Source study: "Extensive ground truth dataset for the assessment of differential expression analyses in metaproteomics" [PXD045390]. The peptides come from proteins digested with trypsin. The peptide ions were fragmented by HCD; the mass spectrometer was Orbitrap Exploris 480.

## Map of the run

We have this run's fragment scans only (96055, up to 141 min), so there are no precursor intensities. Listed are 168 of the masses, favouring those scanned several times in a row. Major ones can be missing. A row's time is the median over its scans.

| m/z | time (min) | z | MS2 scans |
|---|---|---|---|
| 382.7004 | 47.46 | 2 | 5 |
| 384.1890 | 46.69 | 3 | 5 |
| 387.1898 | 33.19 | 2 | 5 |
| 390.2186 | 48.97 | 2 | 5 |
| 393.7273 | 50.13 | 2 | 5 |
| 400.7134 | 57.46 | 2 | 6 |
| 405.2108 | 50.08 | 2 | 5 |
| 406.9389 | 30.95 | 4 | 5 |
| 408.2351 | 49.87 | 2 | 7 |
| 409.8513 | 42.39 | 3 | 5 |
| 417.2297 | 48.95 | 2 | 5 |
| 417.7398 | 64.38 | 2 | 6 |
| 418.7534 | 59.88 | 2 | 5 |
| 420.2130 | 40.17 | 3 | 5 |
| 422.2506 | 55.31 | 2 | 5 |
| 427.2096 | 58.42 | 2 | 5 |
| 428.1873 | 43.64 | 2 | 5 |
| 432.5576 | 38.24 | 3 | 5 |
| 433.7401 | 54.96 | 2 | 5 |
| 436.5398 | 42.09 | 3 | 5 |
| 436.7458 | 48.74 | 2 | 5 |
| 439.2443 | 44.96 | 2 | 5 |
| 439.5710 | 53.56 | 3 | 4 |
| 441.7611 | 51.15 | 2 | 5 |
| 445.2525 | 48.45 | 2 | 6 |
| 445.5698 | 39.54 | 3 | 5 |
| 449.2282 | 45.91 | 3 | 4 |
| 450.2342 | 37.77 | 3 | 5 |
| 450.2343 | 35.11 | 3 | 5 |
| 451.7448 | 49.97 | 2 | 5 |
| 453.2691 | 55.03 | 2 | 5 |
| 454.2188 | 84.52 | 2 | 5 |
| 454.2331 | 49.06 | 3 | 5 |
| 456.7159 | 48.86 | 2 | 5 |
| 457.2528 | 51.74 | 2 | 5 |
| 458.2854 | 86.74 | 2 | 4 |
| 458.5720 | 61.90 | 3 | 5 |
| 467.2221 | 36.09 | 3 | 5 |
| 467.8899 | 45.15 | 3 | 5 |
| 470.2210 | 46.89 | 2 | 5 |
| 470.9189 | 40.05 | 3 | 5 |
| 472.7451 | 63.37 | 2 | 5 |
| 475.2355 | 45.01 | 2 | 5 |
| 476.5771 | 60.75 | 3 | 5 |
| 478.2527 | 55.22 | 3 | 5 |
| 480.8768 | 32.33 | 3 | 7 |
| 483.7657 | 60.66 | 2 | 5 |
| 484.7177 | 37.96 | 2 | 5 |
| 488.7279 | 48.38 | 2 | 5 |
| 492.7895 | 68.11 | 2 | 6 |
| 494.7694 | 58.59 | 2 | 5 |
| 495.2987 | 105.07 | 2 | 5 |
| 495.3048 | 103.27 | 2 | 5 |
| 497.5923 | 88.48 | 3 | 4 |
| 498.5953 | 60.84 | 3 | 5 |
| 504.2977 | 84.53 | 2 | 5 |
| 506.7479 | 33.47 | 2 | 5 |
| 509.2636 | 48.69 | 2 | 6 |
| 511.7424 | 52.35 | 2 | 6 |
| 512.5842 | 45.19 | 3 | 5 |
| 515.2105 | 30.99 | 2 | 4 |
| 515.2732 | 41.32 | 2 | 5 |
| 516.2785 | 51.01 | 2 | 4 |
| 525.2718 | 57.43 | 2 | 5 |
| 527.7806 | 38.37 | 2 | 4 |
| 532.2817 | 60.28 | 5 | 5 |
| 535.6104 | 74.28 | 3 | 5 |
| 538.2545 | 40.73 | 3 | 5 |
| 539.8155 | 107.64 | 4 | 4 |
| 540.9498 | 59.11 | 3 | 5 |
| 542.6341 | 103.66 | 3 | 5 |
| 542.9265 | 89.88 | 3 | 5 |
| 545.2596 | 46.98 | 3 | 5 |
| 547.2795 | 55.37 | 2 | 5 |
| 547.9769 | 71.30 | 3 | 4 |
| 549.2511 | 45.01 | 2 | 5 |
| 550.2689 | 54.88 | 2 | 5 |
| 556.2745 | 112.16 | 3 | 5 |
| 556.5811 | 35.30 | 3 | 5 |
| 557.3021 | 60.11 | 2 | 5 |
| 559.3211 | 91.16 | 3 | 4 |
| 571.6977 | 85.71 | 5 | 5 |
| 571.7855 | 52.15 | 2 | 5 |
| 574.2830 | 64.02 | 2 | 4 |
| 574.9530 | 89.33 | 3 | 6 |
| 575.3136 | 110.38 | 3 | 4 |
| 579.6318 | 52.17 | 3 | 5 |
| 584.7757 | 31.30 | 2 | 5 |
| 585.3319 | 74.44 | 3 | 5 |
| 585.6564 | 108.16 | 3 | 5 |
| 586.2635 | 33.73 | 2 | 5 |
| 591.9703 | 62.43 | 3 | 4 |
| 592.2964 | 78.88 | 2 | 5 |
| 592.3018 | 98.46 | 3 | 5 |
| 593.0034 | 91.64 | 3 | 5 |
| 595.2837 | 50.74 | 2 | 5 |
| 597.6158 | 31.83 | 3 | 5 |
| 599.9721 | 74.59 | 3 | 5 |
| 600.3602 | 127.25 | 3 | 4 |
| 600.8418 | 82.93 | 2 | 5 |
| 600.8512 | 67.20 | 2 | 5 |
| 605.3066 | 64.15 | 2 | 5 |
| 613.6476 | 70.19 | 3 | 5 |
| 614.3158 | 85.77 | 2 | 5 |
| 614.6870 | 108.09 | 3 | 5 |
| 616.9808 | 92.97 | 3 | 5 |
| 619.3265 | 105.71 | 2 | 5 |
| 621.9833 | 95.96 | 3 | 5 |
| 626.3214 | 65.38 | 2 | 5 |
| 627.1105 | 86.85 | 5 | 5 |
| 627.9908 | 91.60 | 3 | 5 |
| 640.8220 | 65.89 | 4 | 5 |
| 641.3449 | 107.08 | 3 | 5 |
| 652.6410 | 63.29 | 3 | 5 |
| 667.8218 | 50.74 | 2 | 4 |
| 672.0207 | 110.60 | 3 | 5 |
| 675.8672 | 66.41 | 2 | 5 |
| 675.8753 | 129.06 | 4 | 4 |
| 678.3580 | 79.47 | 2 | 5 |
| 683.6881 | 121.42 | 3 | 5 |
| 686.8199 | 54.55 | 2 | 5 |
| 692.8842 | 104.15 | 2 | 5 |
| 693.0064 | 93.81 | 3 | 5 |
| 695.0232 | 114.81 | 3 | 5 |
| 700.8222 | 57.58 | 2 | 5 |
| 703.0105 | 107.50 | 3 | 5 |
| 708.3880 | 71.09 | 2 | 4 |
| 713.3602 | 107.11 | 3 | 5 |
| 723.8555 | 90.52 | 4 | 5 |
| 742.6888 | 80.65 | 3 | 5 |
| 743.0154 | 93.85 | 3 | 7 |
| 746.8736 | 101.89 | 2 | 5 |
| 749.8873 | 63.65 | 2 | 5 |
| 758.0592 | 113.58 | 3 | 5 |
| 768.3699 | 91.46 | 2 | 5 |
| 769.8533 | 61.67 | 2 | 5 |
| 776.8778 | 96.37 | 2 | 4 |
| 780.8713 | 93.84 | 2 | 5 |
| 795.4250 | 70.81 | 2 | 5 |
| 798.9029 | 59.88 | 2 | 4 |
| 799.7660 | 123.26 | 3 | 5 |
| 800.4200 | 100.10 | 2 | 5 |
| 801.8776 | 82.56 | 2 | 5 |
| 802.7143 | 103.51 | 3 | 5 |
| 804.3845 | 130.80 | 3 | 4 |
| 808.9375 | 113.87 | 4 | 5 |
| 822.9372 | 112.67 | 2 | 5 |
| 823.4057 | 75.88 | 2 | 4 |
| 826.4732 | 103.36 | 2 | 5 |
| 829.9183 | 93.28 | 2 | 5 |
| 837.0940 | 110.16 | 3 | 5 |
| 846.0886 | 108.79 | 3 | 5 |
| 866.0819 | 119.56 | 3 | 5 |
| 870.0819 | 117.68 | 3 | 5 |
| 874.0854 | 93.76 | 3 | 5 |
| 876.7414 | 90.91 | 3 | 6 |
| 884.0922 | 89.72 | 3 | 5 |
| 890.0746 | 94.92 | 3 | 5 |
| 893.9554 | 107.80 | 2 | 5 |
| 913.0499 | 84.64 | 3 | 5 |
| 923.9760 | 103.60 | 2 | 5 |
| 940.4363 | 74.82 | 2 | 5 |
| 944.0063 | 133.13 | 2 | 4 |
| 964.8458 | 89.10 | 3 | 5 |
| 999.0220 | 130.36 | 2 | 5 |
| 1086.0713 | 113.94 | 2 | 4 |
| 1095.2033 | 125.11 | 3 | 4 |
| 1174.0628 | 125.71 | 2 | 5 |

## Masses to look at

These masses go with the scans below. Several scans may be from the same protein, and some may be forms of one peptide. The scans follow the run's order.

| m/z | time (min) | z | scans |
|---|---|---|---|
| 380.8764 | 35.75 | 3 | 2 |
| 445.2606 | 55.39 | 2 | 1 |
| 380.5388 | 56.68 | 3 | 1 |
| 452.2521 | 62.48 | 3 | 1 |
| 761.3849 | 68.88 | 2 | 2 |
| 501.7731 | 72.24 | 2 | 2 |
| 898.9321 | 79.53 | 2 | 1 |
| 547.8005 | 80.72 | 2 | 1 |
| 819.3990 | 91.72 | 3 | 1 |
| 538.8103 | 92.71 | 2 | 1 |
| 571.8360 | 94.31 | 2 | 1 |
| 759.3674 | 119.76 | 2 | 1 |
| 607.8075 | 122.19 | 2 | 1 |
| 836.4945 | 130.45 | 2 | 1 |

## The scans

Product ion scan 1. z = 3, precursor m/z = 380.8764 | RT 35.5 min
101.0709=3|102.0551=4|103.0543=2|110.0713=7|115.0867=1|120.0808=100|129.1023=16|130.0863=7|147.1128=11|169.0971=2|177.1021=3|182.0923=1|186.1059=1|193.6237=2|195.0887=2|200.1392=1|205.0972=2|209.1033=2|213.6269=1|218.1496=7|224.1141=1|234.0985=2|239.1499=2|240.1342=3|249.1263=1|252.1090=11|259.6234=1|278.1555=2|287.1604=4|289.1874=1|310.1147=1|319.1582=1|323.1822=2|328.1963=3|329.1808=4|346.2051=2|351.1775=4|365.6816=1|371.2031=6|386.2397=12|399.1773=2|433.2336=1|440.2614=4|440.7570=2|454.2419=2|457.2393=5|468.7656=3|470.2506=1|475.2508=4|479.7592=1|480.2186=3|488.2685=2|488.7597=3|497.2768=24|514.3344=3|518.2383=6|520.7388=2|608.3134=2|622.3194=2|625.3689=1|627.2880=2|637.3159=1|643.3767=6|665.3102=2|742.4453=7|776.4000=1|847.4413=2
Fragment assignments: nothing assigned
Proposed peptide: unknown
Part of the spectrum fits: VRDM[Oxidation]FEQAK (3+), giving 147.1128 -> y1, 218.1496 -> y2, 371.2031 -> b3, 475.2508 -> y4, 518.2383 -> b4, 622.3194 -> y5, 665.3102 -> b5

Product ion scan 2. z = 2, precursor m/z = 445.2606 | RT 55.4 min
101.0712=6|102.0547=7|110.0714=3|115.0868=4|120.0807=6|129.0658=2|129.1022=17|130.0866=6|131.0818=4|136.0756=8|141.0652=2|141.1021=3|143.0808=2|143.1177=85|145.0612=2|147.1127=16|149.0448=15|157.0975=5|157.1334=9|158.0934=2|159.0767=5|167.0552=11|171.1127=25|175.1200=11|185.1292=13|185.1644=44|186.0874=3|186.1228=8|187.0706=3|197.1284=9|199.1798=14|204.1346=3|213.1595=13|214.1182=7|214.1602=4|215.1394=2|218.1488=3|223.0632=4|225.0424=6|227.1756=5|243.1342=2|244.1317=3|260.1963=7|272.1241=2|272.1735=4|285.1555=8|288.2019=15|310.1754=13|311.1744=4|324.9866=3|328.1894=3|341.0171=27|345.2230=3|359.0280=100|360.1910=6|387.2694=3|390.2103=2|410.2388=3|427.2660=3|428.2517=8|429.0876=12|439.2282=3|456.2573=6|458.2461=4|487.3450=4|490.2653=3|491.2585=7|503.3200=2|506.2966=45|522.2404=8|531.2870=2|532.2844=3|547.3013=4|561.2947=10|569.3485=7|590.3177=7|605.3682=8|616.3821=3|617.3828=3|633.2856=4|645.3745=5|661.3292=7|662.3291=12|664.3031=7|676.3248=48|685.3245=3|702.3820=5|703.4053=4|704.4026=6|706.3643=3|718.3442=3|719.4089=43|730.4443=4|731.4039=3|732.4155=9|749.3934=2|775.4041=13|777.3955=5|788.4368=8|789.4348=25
Fragment assignments: 143.1177 -> a2, 506.2966 -> y4, 719.4089 -> y6, 171.1127 -> b2, 129.1022 -> y1-H2O, 147.1127 -> y1, 310.1754 -> y2, 136.0756 -> immonium Y, 285.1555 -> b3, 605.3682 -> y5, 130.0866 -> y1-NH3, 360.1910 -> int. PVY, 702.3820 -> y6-NH3, 410.2388 -> int. VNVP
Proposed peptide: AVNVPVYK (highly likely, 95%)

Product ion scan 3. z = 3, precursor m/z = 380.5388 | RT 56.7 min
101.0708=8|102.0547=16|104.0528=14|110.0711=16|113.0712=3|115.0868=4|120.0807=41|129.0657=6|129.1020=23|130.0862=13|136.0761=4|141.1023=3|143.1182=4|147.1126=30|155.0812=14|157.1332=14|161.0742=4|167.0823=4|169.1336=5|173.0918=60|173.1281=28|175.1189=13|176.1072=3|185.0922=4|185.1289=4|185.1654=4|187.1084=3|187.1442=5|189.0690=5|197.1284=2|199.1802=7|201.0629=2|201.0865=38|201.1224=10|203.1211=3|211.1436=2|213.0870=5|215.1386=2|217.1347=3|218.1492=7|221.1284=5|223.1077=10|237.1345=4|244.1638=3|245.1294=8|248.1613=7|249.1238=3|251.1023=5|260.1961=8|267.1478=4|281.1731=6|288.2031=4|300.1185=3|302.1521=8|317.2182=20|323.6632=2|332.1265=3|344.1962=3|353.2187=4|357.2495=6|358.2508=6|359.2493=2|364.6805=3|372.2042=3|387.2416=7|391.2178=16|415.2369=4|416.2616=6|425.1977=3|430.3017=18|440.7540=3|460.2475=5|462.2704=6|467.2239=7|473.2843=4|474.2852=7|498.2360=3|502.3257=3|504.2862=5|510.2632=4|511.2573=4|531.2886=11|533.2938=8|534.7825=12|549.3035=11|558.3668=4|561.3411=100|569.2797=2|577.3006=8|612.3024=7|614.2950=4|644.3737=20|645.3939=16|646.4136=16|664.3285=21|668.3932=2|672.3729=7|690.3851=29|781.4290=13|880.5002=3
Fragment assignments: 644.3737 -> y5, 391.2178 -> y6++, 110.0711 -> immonium H, 104.0528 -> immonium M, 175.1189 -> y1, 781.4290 -> y6, 534.7825 -> y9++, 531.2886 -> y4, 101.0708 -> a2, 129.0657 -> b2, 416.2616 -> y3, 288.2031 -> y2, 440.7540 -> y7++, 880.5002 -> y7
Proposed peptide: AGMVHLDQIR (highly likely, 90%)

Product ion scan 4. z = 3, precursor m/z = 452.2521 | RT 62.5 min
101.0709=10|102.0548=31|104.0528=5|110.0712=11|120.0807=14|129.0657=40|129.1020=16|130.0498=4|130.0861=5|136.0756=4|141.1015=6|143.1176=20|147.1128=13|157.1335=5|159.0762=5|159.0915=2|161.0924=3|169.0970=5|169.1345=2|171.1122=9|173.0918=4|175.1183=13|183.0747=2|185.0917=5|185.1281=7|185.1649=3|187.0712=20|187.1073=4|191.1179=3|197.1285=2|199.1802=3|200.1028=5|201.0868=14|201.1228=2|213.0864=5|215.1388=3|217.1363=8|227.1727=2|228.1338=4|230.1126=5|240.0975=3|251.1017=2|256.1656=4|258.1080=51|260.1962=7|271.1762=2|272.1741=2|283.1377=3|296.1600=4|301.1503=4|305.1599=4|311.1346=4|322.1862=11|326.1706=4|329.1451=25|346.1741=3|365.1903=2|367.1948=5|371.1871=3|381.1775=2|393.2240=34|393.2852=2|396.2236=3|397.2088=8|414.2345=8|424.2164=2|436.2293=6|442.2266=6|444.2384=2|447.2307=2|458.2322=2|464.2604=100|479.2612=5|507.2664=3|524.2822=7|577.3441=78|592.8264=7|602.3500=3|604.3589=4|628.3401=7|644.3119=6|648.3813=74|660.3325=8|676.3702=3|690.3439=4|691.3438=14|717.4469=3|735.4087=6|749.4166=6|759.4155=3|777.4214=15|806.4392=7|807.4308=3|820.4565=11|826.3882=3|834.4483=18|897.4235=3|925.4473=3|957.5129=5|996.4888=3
Fragment assignments: 102.0548 -> immonium E, 143.1176 -> a2, 129.1020 -> y1-H2O, 120.0807 -> immonium F, 147.1128 -> y1, 110.0712 -> immonium H, 820.4565 -> y8, 171.1122 -> b2, 260.1962 -> y2, 628.3401 -> y13++, 592.8264 -> y12++, 749.4166 -> y7, 479.2612 -> y9++, 130.0861 -> y1-NH3, 957.5129 -> y9, 228.1338 -> b3, 602.3500 -> y6, 996.4888 -> b11
Proposed peptide: VAGAVHAFGGEVLK (highly likely, 90%)
Probable co-eluting peptide: AGEALAAFR (2+), giving 129.0657 -> b2, 175.1183 -> y1, 258.1080 -> b3, 322.1862 -> y2, 329.1451 -> b4, 393.2240 -> y3, 442.2266 -> b5, 464.2604 -> y4, 577.3441 -> y5, 648.3813 -> y6, 777.4214 -> y7, 834.4483 -> y8

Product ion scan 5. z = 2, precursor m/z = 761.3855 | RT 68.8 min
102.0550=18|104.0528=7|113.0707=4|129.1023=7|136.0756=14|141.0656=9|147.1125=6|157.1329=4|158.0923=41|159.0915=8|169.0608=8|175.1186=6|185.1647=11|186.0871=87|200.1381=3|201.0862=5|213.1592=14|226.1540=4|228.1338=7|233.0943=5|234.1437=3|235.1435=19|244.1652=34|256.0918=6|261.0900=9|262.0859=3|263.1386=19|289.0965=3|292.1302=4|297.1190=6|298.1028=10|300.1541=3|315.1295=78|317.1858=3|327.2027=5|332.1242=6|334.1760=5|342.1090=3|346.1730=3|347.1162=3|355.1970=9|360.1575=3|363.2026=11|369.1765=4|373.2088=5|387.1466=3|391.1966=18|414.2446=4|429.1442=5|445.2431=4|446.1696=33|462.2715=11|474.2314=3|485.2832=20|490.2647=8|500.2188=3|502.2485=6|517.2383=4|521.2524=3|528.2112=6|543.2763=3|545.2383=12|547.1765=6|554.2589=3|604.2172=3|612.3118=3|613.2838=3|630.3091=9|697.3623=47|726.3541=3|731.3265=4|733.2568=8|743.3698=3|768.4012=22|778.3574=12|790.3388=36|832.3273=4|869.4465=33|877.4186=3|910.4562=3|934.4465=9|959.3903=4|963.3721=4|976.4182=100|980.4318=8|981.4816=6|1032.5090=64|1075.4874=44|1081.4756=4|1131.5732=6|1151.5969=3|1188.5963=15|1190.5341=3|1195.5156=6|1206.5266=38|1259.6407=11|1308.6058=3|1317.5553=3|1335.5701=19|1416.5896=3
Fragment assignments: 1032.5090 -> y10, 697.3623 -> y7, 158.0923 -> y1-NH3, 869.4465 -> y9, 768.4012 -> y8, 485.2832 -> y5, 235.1435 -> a2, 263.1386 -> b2, 391.1966 -> b4, 1188.5963 -> y12, 136.0756 -> immonium Y, 1259.6407 -> y13, 462.2715 -> a5, 363.2026 -> a4, 490.2647 -> b5, 228.1338 -> int. AGV, 175.1186 -> y1, 1131.5732 -> y11, 334.1760 -> b3, 292.1302 -> int. YAG, 414.2446 -> y4
Proposed peptide: VYAGVYTAPDAPAAR (almost certain, 99%)
Probable co-eluting peptide: NAEMVWC[Carbamidomethyl]QEEPK (2+), giving 147.1125 -> y1, 186.0871 -> b2, 244.1652 -> y2, 315.1295 -> b3, 373.2088 -> y3, 446.1696 -> b4, 502.2485 -> y4, 545.2383 -> b5, 630.3091 -> y5, 790.3388 -> y6, 976.4182 -> y7, 1075.4874 -> y8, 1206.5266 -> y9, 1335.5701 -> y10

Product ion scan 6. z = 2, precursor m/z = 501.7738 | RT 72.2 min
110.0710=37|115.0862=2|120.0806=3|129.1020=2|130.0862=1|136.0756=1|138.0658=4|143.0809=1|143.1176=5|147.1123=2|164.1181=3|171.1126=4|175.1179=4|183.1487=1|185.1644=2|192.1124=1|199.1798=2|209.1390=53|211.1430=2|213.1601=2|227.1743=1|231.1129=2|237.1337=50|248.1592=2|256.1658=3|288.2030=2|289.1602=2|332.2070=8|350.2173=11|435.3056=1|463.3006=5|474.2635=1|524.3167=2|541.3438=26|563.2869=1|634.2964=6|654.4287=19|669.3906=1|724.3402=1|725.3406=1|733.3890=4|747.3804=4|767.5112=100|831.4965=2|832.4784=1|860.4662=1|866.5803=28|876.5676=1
Fragment assignments: 634.2964 -> y5, 175.1179 -> y1, 747.3804 -> y6, 256.1658 -> b3, 288.2030 -> y2, 115.0862 -> a2, 860.4662 -> y7, 143.0809 -> b2, 474.2635 -> y4
Proposed peptide: AALLC[Carbamidomethyl]ADLR (highly likely, 90%)
Probable co-eluting peptide: HVILPIVGR (2+), giving 237.1337 -> b2, 350.2173 -> b3, 463.3006 -> b4, 541.3438 -> y5, 654.4287 -> y6, 767.5112 -> y7, 866.5803 -> y8

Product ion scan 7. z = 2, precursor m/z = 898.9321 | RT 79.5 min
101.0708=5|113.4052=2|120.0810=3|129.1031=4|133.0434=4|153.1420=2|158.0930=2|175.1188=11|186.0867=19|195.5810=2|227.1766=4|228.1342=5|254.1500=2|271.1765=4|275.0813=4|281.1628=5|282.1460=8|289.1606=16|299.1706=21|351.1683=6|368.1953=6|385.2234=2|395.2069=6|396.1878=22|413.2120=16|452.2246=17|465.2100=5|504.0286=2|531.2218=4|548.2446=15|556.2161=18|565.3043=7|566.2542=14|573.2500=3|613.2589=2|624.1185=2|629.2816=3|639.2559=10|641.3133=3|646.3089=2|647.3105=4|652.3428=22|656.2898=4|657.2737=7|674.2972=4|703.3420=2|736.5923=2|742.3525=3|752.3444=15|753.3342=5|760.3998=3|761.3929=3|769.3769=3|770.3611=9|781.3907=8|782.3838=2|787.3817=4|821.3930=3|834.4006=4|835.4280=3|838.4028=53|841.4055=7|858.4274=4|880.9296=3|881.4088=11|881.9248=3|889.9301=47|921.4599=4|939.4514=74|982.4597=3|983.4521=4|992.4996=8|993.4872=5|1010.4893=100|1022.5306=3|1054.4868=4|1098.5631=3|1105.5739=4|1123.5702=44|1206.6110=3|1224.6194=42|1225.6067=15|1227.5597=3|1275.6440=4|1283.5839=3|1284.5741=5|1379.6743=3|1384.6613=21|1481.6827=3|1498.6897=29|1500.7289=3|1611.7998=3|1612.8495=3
Fragment assignments: 1010.4893 -> y9, 939.4514 -> y8, 838.4028 -> y7, 889.9301 -> parent-H2O++, 1123.5702 -> y10, 1224.6194 -> y11, 1498.6897 -> y13, 652.3428 -> y5, 396.1878 -> b4-NH3, 1384.6613 -> y12, 299.1706 -> b3, 186.0867 -> b2, 556.2161 -> b5-NH3, 452.2246 -> y3, 289.1606 -> y2, 413.2120 -> b4, 175.1188 -> y1, 770.3611 -> b7-NH3, 781.3907 -> y6, 282.1460 -> b3-NH3, 565.3043 -> y4, 657.2737 -> b6-NH3, 395.2069 -> b4-H2O, 281.1628 -> b3-H2O, 101.0708 -> a1, 228.1342 -> int. LN, 787.3817 -> b7, 674.2972 -> b6, 133.0434 -> immonium C(cam), 275.0813 -> int. NC[Carbamidomethyl], 271.1765 -> a3, 1105.5739 -> y10-H2O, 656.2898 -> b6-H2O, 858.4274 -> b8, 573.2500 -> b5, 1206.6110 -> y11-H2O, 769.3769 -> b7-H2O, 821.3930 -> y7-NH3, 1611.7998 -> y14, 1481.6827 -> y13-NH3, 158.0930 -> a2
Proposed peptide: QGLNC[Carbamidomethyl]TLATGESLYNR (almost certain, 99%)

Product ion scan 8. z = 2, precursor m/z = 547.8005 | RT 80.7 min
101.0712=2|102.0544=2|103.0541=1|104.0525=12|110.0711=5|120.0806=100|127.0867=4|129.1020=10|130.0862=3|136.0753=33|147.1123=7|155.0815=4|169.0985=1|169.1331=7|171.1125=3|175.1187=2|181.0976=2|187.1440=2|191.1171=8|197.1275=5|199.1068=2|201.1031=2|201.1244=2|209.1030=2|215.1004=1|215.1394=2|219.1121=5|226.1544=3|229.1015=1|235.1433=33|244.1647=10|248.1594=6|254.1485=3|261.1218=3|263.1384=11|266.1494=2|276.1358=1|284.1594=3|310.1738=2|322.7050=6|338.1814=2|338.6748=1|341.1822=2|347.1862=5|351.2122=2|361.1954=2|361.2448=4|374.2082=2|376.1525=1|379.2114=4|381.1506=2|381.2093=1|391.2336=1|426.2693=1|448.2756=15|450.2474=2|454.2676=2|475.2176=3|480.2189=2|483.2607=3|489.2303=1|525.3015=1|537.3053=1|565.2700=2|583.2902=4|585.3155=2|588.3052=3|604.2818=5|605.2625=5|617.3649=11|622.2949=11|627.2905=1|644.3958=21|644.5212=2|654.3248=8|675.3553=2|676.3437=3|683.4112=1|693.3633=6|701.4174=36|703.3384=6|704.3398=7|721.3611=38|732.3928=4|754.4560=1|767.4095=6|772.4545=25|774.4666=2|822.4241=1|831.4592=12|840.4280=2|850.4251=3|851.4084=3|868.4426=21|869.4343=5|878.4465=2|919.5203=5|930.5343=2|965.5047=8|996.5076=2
Fragment assignments: 136.0753 -> immonium Y, 235.1433 -> a2, 831.4592 -> y7, 617.3649 -> y5, 263.1384 -> b2, 244.1647 -> y2, 129.1020 -> y1-H2O, 147.1123 -> y1, 732.3928 -> y6, 226.1544 -> y2-H2O, 850.4251 -> b7, 130.0862 -> y1-NH3, 930.5343 -> y8
Proposed peptide: YVVDPYLPK with an M+1 precursor (highly likely, 85%)

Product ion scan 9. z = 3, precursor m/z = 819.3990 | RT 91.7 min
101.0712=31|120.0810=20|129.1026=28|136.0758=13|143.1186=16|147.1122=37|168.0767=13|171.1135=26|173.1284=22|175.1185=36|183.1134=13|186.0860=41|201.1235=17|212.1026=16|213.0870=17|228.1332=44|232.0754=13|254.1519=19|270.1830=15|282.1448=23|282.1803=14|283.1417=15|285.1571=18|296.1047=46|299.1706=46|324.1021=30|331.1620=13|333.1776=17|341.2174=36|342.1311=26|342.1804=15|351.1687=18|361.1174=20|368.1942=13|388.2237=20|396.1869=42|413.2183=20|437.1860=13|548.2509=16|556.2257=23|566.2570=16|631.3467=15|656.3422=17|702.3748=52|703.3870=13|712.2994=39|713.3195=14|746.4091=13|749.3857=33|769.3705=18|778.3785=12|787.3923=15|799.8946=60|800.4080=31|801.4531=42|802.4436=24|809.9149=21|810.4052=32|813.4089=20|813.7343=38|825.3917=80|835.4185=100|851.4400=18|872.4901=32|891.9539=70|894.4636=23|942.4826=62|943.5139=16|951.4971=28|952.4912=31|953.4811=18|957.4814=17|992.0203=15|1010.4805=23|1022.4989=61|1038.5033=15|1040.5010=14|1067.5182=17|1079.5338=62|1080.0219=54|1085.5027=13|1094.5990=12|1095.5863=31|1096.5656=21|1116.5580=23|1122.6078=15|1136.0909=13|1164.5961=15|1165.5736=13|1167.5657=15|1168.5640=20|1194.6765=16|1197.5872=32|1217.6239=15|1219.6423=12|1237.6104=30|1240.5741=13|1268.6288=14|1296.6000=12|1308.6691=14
Against scan 7, the neutral mass is about 659.33 Da heavier. The peaks in common include scan 7's b2, b3, b4, b7 and y1.
Fragment assignments: 835.4185 -> y14++, 891.9539 -> y15++, 1079.5338 -> y18++, 942.4826 -> y16++, 1022.4989 -> y17++, 799.8946 -> y13++, 299.1706 -> b3, 396.1869 -> b4-NH3, 186.0860 -> b2, 813.7343 -> parent-NH3+++, 175.1185 -> y1, 749.3857 -> y12++, 101.0712 -> a1, 556.2257 -> b5-NH3, 282.1448 -> b3-NH3, 413.2183 -> b4, 120.0810 -> immonium F, 813.4089 -> parent-H2O+++, 285.1571 -> int. GLN, 769.3705 -> b7-H2O, 656.3422 -> y10++, 787.3923 -> b7, 1164.5961 -> y20++, 136.0758 -> immonium Y, 168.0767 -> b2-H2O
Proposed peptide: QGLNC[Carbamidomethyl]TLATGESLYNRNEFLR (highly likely, 90%)

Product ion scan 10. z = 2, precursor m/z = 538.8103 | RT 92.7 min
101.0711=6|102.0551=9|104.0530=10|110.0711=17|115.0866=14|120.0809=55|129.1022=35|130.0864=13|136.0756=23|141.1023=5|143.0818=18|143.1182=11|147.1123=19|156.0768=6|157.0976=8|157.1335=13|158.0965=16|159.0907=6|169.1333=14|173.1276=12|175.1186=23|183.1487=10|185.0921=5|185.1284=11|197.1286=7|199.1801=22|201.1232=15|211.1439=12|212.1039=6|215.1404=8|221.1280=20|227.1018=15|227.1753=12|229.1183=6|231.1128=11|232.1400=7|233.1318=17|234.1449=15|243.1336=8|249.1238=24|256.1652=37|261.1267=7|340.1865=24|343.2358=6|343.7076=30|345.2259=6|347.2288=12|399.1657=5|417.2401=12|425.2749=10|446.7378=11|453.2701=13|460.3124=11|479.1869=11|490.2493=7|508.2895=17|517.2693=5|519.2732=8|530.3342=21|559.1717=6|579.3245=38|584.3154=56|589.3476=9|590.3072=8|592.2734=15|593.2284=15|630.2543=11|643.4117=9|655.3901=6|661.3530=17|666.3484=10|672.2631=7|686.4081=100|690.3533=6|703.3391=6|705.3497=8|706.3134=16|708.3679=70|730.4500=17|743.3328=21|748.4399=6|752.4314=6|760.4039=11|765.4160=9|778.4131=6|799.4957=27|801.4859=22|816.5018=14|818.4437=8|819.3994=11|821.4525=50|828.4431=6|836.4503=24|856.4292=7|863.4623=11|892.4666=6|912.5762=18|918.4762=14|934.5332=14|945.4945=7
Fragment assignments: 708.3679 -> y6, 821.4525 -> y7, 579.3245 -> y5, 256.1652 -> b3, 136.0756 -> immonium Y, 175.1186 -> y1, 143.0818 -> b2, 508.2895 -> y4, 934.5332 -> y8, 115.0866 -> a2, 102.0551 -> immonium E, 232.1400 -> y2, 345.2259 -> y3, 690.3533 -> y6-H2O
Proposed peptide: AALLEAYLGR (almost certain, 99%)

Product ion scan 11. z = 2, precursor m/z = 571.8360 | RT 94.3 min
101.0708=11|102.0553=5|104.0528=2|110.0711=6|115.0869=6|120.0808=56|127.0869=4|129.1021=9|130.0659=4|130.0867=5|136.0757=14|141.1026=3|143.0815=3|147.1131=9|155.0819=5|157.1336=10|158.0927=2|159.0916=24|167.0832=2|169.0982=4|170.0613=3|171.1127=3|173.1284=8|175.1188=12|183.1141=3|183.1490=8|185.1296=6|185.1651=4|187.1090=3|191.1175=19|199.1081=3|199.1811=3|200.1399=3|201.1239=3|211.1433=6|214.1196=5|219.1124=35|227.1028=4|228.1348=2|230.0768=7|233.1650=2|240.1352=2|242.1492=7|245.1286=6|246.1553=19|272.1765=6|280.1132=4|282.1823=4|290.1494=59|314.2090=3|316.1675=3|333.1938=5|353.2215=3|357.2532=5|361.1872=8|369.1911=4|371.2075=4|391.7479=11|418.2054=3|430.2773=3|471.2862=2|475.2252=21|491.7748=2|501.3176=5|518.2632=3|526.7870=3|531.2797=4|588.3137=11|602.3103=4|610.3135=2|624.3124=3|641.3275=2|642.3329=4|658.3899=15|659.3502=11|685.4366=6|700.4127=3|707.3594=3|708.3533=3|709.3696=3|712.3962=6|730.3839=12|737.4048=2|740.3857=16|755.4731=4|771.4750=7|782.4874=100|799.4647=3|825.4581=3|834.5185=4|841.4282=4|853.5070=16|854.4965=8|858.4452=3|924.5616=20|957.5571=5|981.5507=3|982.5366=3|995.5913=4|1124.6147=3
Fragment assignments: 782.4874 -> y8, 290.1494 -> b3, 120.0808 -> immonium F, 219.1124 -> b2, 924.5616 -> y10, 191.1175 -> a2, 246.1553 -> y2, 175.1188 -> y1, 391.7479 -> y8++, 157.1336 -> int. LA-CO, 361.1872 -> b4, 183.1490 -> int. PL-CO, 211.1433 -> int. PL, 685.4366 -> y7, 115.0869 -> int. AA-CO, 185.1296 -> int. LA, 501.3176 -> y5, 333.1938 -> a4, 214.1196 -> int. AAA, 282.1823 -> int. APL, 995.5913 -> y11, 169.0982 -> int. AP, 143.0815 -> int. AA, 430.2773 -> y4, 141.1026 -> int. AP-CO, 158.0927 -> y1-NH3, 240.1352 -> int. AAP
Proposed peptide: FAAAPLAALAAR (almost certain, 99%)
Probable co-eluting peptide: NRWPSVLQAALGGDAR (3+), giving 418.2054 -> y4, 475.2252 -> y5, 588.3137 -> y6, 659.3502 -> y7, 730.3839 -> y8, 740.3857 -> b6, 858.4452 -> y9

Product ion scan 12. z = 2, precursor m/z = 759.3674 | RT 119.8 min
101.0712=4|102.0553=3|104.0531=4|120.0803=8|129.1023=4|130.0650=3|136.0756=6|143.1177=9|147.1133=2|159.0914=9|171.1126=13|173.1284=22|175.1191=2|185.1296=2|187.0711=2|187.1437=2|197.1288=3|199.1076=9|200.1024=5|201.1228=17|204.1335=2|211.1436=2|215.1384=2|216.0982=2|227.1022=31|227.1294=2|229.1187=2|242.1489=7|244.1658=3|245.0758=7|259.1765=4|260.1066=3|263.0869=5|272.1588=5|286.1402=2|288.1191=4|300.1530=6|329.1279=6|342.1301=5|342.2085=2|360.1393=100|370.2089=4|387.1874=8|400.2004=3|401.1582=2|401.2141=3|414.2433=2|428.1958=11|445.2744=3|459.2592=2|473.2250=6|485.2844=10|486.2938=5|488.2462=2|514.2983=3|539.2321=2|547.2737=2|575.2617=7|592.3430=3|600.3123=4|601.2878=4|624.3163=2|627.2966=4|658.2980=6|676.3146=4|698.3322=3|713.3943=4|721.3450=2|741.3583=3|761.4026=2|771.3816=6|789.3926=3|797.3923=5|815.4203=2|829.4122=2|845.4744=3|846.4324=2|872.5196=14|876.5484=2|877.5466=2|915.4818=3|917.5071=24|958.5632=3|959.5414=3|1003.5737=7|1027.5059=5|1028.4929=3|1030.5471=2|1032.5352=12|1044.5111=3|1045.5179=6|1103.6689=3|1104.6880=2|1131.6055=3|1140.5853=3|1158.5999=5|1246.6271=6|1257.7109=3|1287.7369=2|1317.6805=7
Fragment assignments: 360.1393 -> y3, 171.1126 -> b2, 428.1958 -> int. PC[Carbamidomethyl]AV, 143.1177 -> a2, 120.0803 -> immonium F, 245.0758 -> y2-H2O, 242.1489 -> b3, 575.2617 -> int. PC[Carbamidomethyl]AVF, 329.1279 -> int. PC[Carbamidomethyl]A, 1045.5179 -> b10, 473.2250 -> y4, 263.0869 -> y2, 1027.5059 -> b10-H2O, 342.1301 -> y3-H2O, 797.3923 -> b8, 1158.5999 -> b11, 676.3146 -> int. PC[Carbamidomethyl]AVFT, 627.2966 -> b6, 370.2089 -> b4, 101.0712 -> immonium Q, 1028.4929 -> b10-NH3, 102.0553 -> immonium E, 1140.5853 -> b11-H2O, 698.3322 -> b7, 459.2592 -> int. FTLP, 721.3450 -> y6
Proposed peptide: GIAQPC[Carbamidomethyl]AVFTLPED (almost certain, 99%)

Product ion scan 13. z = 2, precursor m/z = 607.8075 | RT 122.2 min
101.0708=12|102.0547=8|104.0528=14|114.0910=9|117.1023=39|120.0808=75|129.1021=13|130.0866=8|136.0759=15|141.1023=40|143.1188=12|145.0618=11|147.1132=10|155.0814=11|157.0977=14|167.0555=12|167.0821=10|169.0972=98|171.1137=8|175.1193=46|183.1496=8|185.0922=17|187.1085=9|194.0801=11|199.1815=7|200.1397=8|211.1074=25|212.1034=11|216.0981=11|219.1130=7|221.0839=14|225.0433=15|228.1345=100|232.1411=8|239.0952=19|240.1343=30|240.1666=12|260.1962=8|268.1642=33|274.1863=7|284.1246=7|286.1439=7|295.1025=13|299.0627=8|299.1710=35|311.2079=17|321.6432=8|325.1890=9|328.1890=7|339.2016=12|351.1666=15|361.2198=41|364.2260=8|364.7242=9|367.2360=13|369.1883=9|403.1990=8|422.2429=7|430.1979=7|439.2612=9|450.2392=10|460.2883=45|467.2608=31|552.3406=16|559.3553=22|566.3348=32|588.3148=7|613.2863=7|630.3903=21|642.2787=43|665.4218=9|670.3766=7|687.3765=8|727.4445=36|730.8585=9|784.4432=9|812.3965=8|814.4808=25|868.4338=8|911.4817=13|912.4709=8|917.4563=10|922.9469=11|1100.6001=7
Fragment assignments: nothing assigned
Proposed peptide: no confident match

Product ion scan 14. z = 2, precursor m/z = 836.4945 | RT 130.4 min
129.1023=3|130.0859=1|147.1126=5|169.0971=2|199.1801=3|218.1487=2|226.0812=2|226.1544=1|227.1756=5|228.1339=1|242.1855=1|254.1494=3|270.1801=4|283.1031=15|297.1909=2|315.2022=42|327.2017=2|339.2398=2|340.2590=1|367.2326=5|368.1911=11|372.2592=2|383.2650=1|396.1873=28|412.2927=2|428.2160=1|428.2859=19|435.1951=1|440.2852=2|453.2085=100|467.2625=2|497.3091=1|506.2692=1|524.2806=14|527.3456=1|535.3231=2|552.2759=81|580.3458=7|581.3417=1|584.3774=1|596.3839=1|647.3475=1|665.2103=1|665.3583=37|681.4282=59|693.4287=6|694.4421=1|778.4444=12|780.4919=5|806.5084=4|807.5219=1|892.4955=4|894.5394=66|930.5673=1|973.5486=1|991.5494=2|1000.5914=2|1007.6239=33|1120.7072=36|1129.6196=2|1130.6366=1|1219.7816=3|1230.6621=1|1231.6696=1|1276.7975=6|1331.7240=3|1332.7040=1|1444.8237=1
Fragment assignments: nothing assigned
Proposed peptide: no reliable match

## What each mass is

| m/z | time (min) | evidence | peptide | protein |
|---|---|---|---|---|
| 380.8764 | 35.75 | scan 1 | unassigned | - |
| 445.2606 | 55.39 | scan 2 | AVNVPVYK | Racemase (Q1M332) |
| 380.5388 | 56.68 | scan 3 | AGMVHLDQIR | Adenylate/guanylate cyclase (Q1MEJ1) |
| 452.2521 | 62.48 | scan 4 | VAGAVHAFGGEVLK | Adenylate/guanylate cyclase (Q1MEJ1) |
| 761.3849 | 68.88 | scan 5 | VYAGVYTAPDAPAAR | Racemase (Q1M332) |
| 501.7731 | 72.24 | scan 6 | AALLC[Carbamidomethyl]ADLR | Adenylate/guanylate cyclase (Q1MEJ1) |
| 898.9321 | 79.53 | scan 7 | QGLNC[Carbamidomethyl]TLATGESLYNR | Racemase (Q1M332) |
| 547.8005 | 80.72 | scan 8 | YVVDPYLPK with an M+1 precursor | Racemase (Q1M332) |
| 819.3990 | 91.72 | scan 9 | QGLNC[Carbamidomethyl]TLATGESLYNRNEFLR | Racemase (Q1M332) |
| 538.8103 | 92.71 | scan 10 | AALLEAYLGR | Adenylate/guanylate cyclase (Q1MEJ1) |
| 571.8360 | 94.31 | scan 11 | FAAAPLAALAAR | Adenylate/guanylate cyclase (Q1MEJ1) |
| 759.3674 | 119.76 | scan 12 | GIAQPC[Carbamidomethyl]AVFTLPED | Adenylate/guanylate cyclase (Q1MEJ1) |
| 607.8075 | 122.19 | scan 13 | unassigned | - |
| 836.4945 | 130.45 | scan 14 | unassigned | - |

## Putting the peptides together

- Scans 2, 5, 7, 8 and 9: 5 peptides of Racemase (pRL120785, Q1M332, Rhizobium johnstonii). These scans cover residues 100-107, 119-133, 232-252 and 342-350 of its 395 residues.
- Scans 3, 4, 6, 10, 11 and 12: 6 peptides of Adenylate/guanylate cyclase (RL3149, Q1MEJ1, Rhizobium johnstonii). These scans cover residues 22-33, 37-46, 67-75, 100-113, 154-163 and 243-256 of its 256 residues.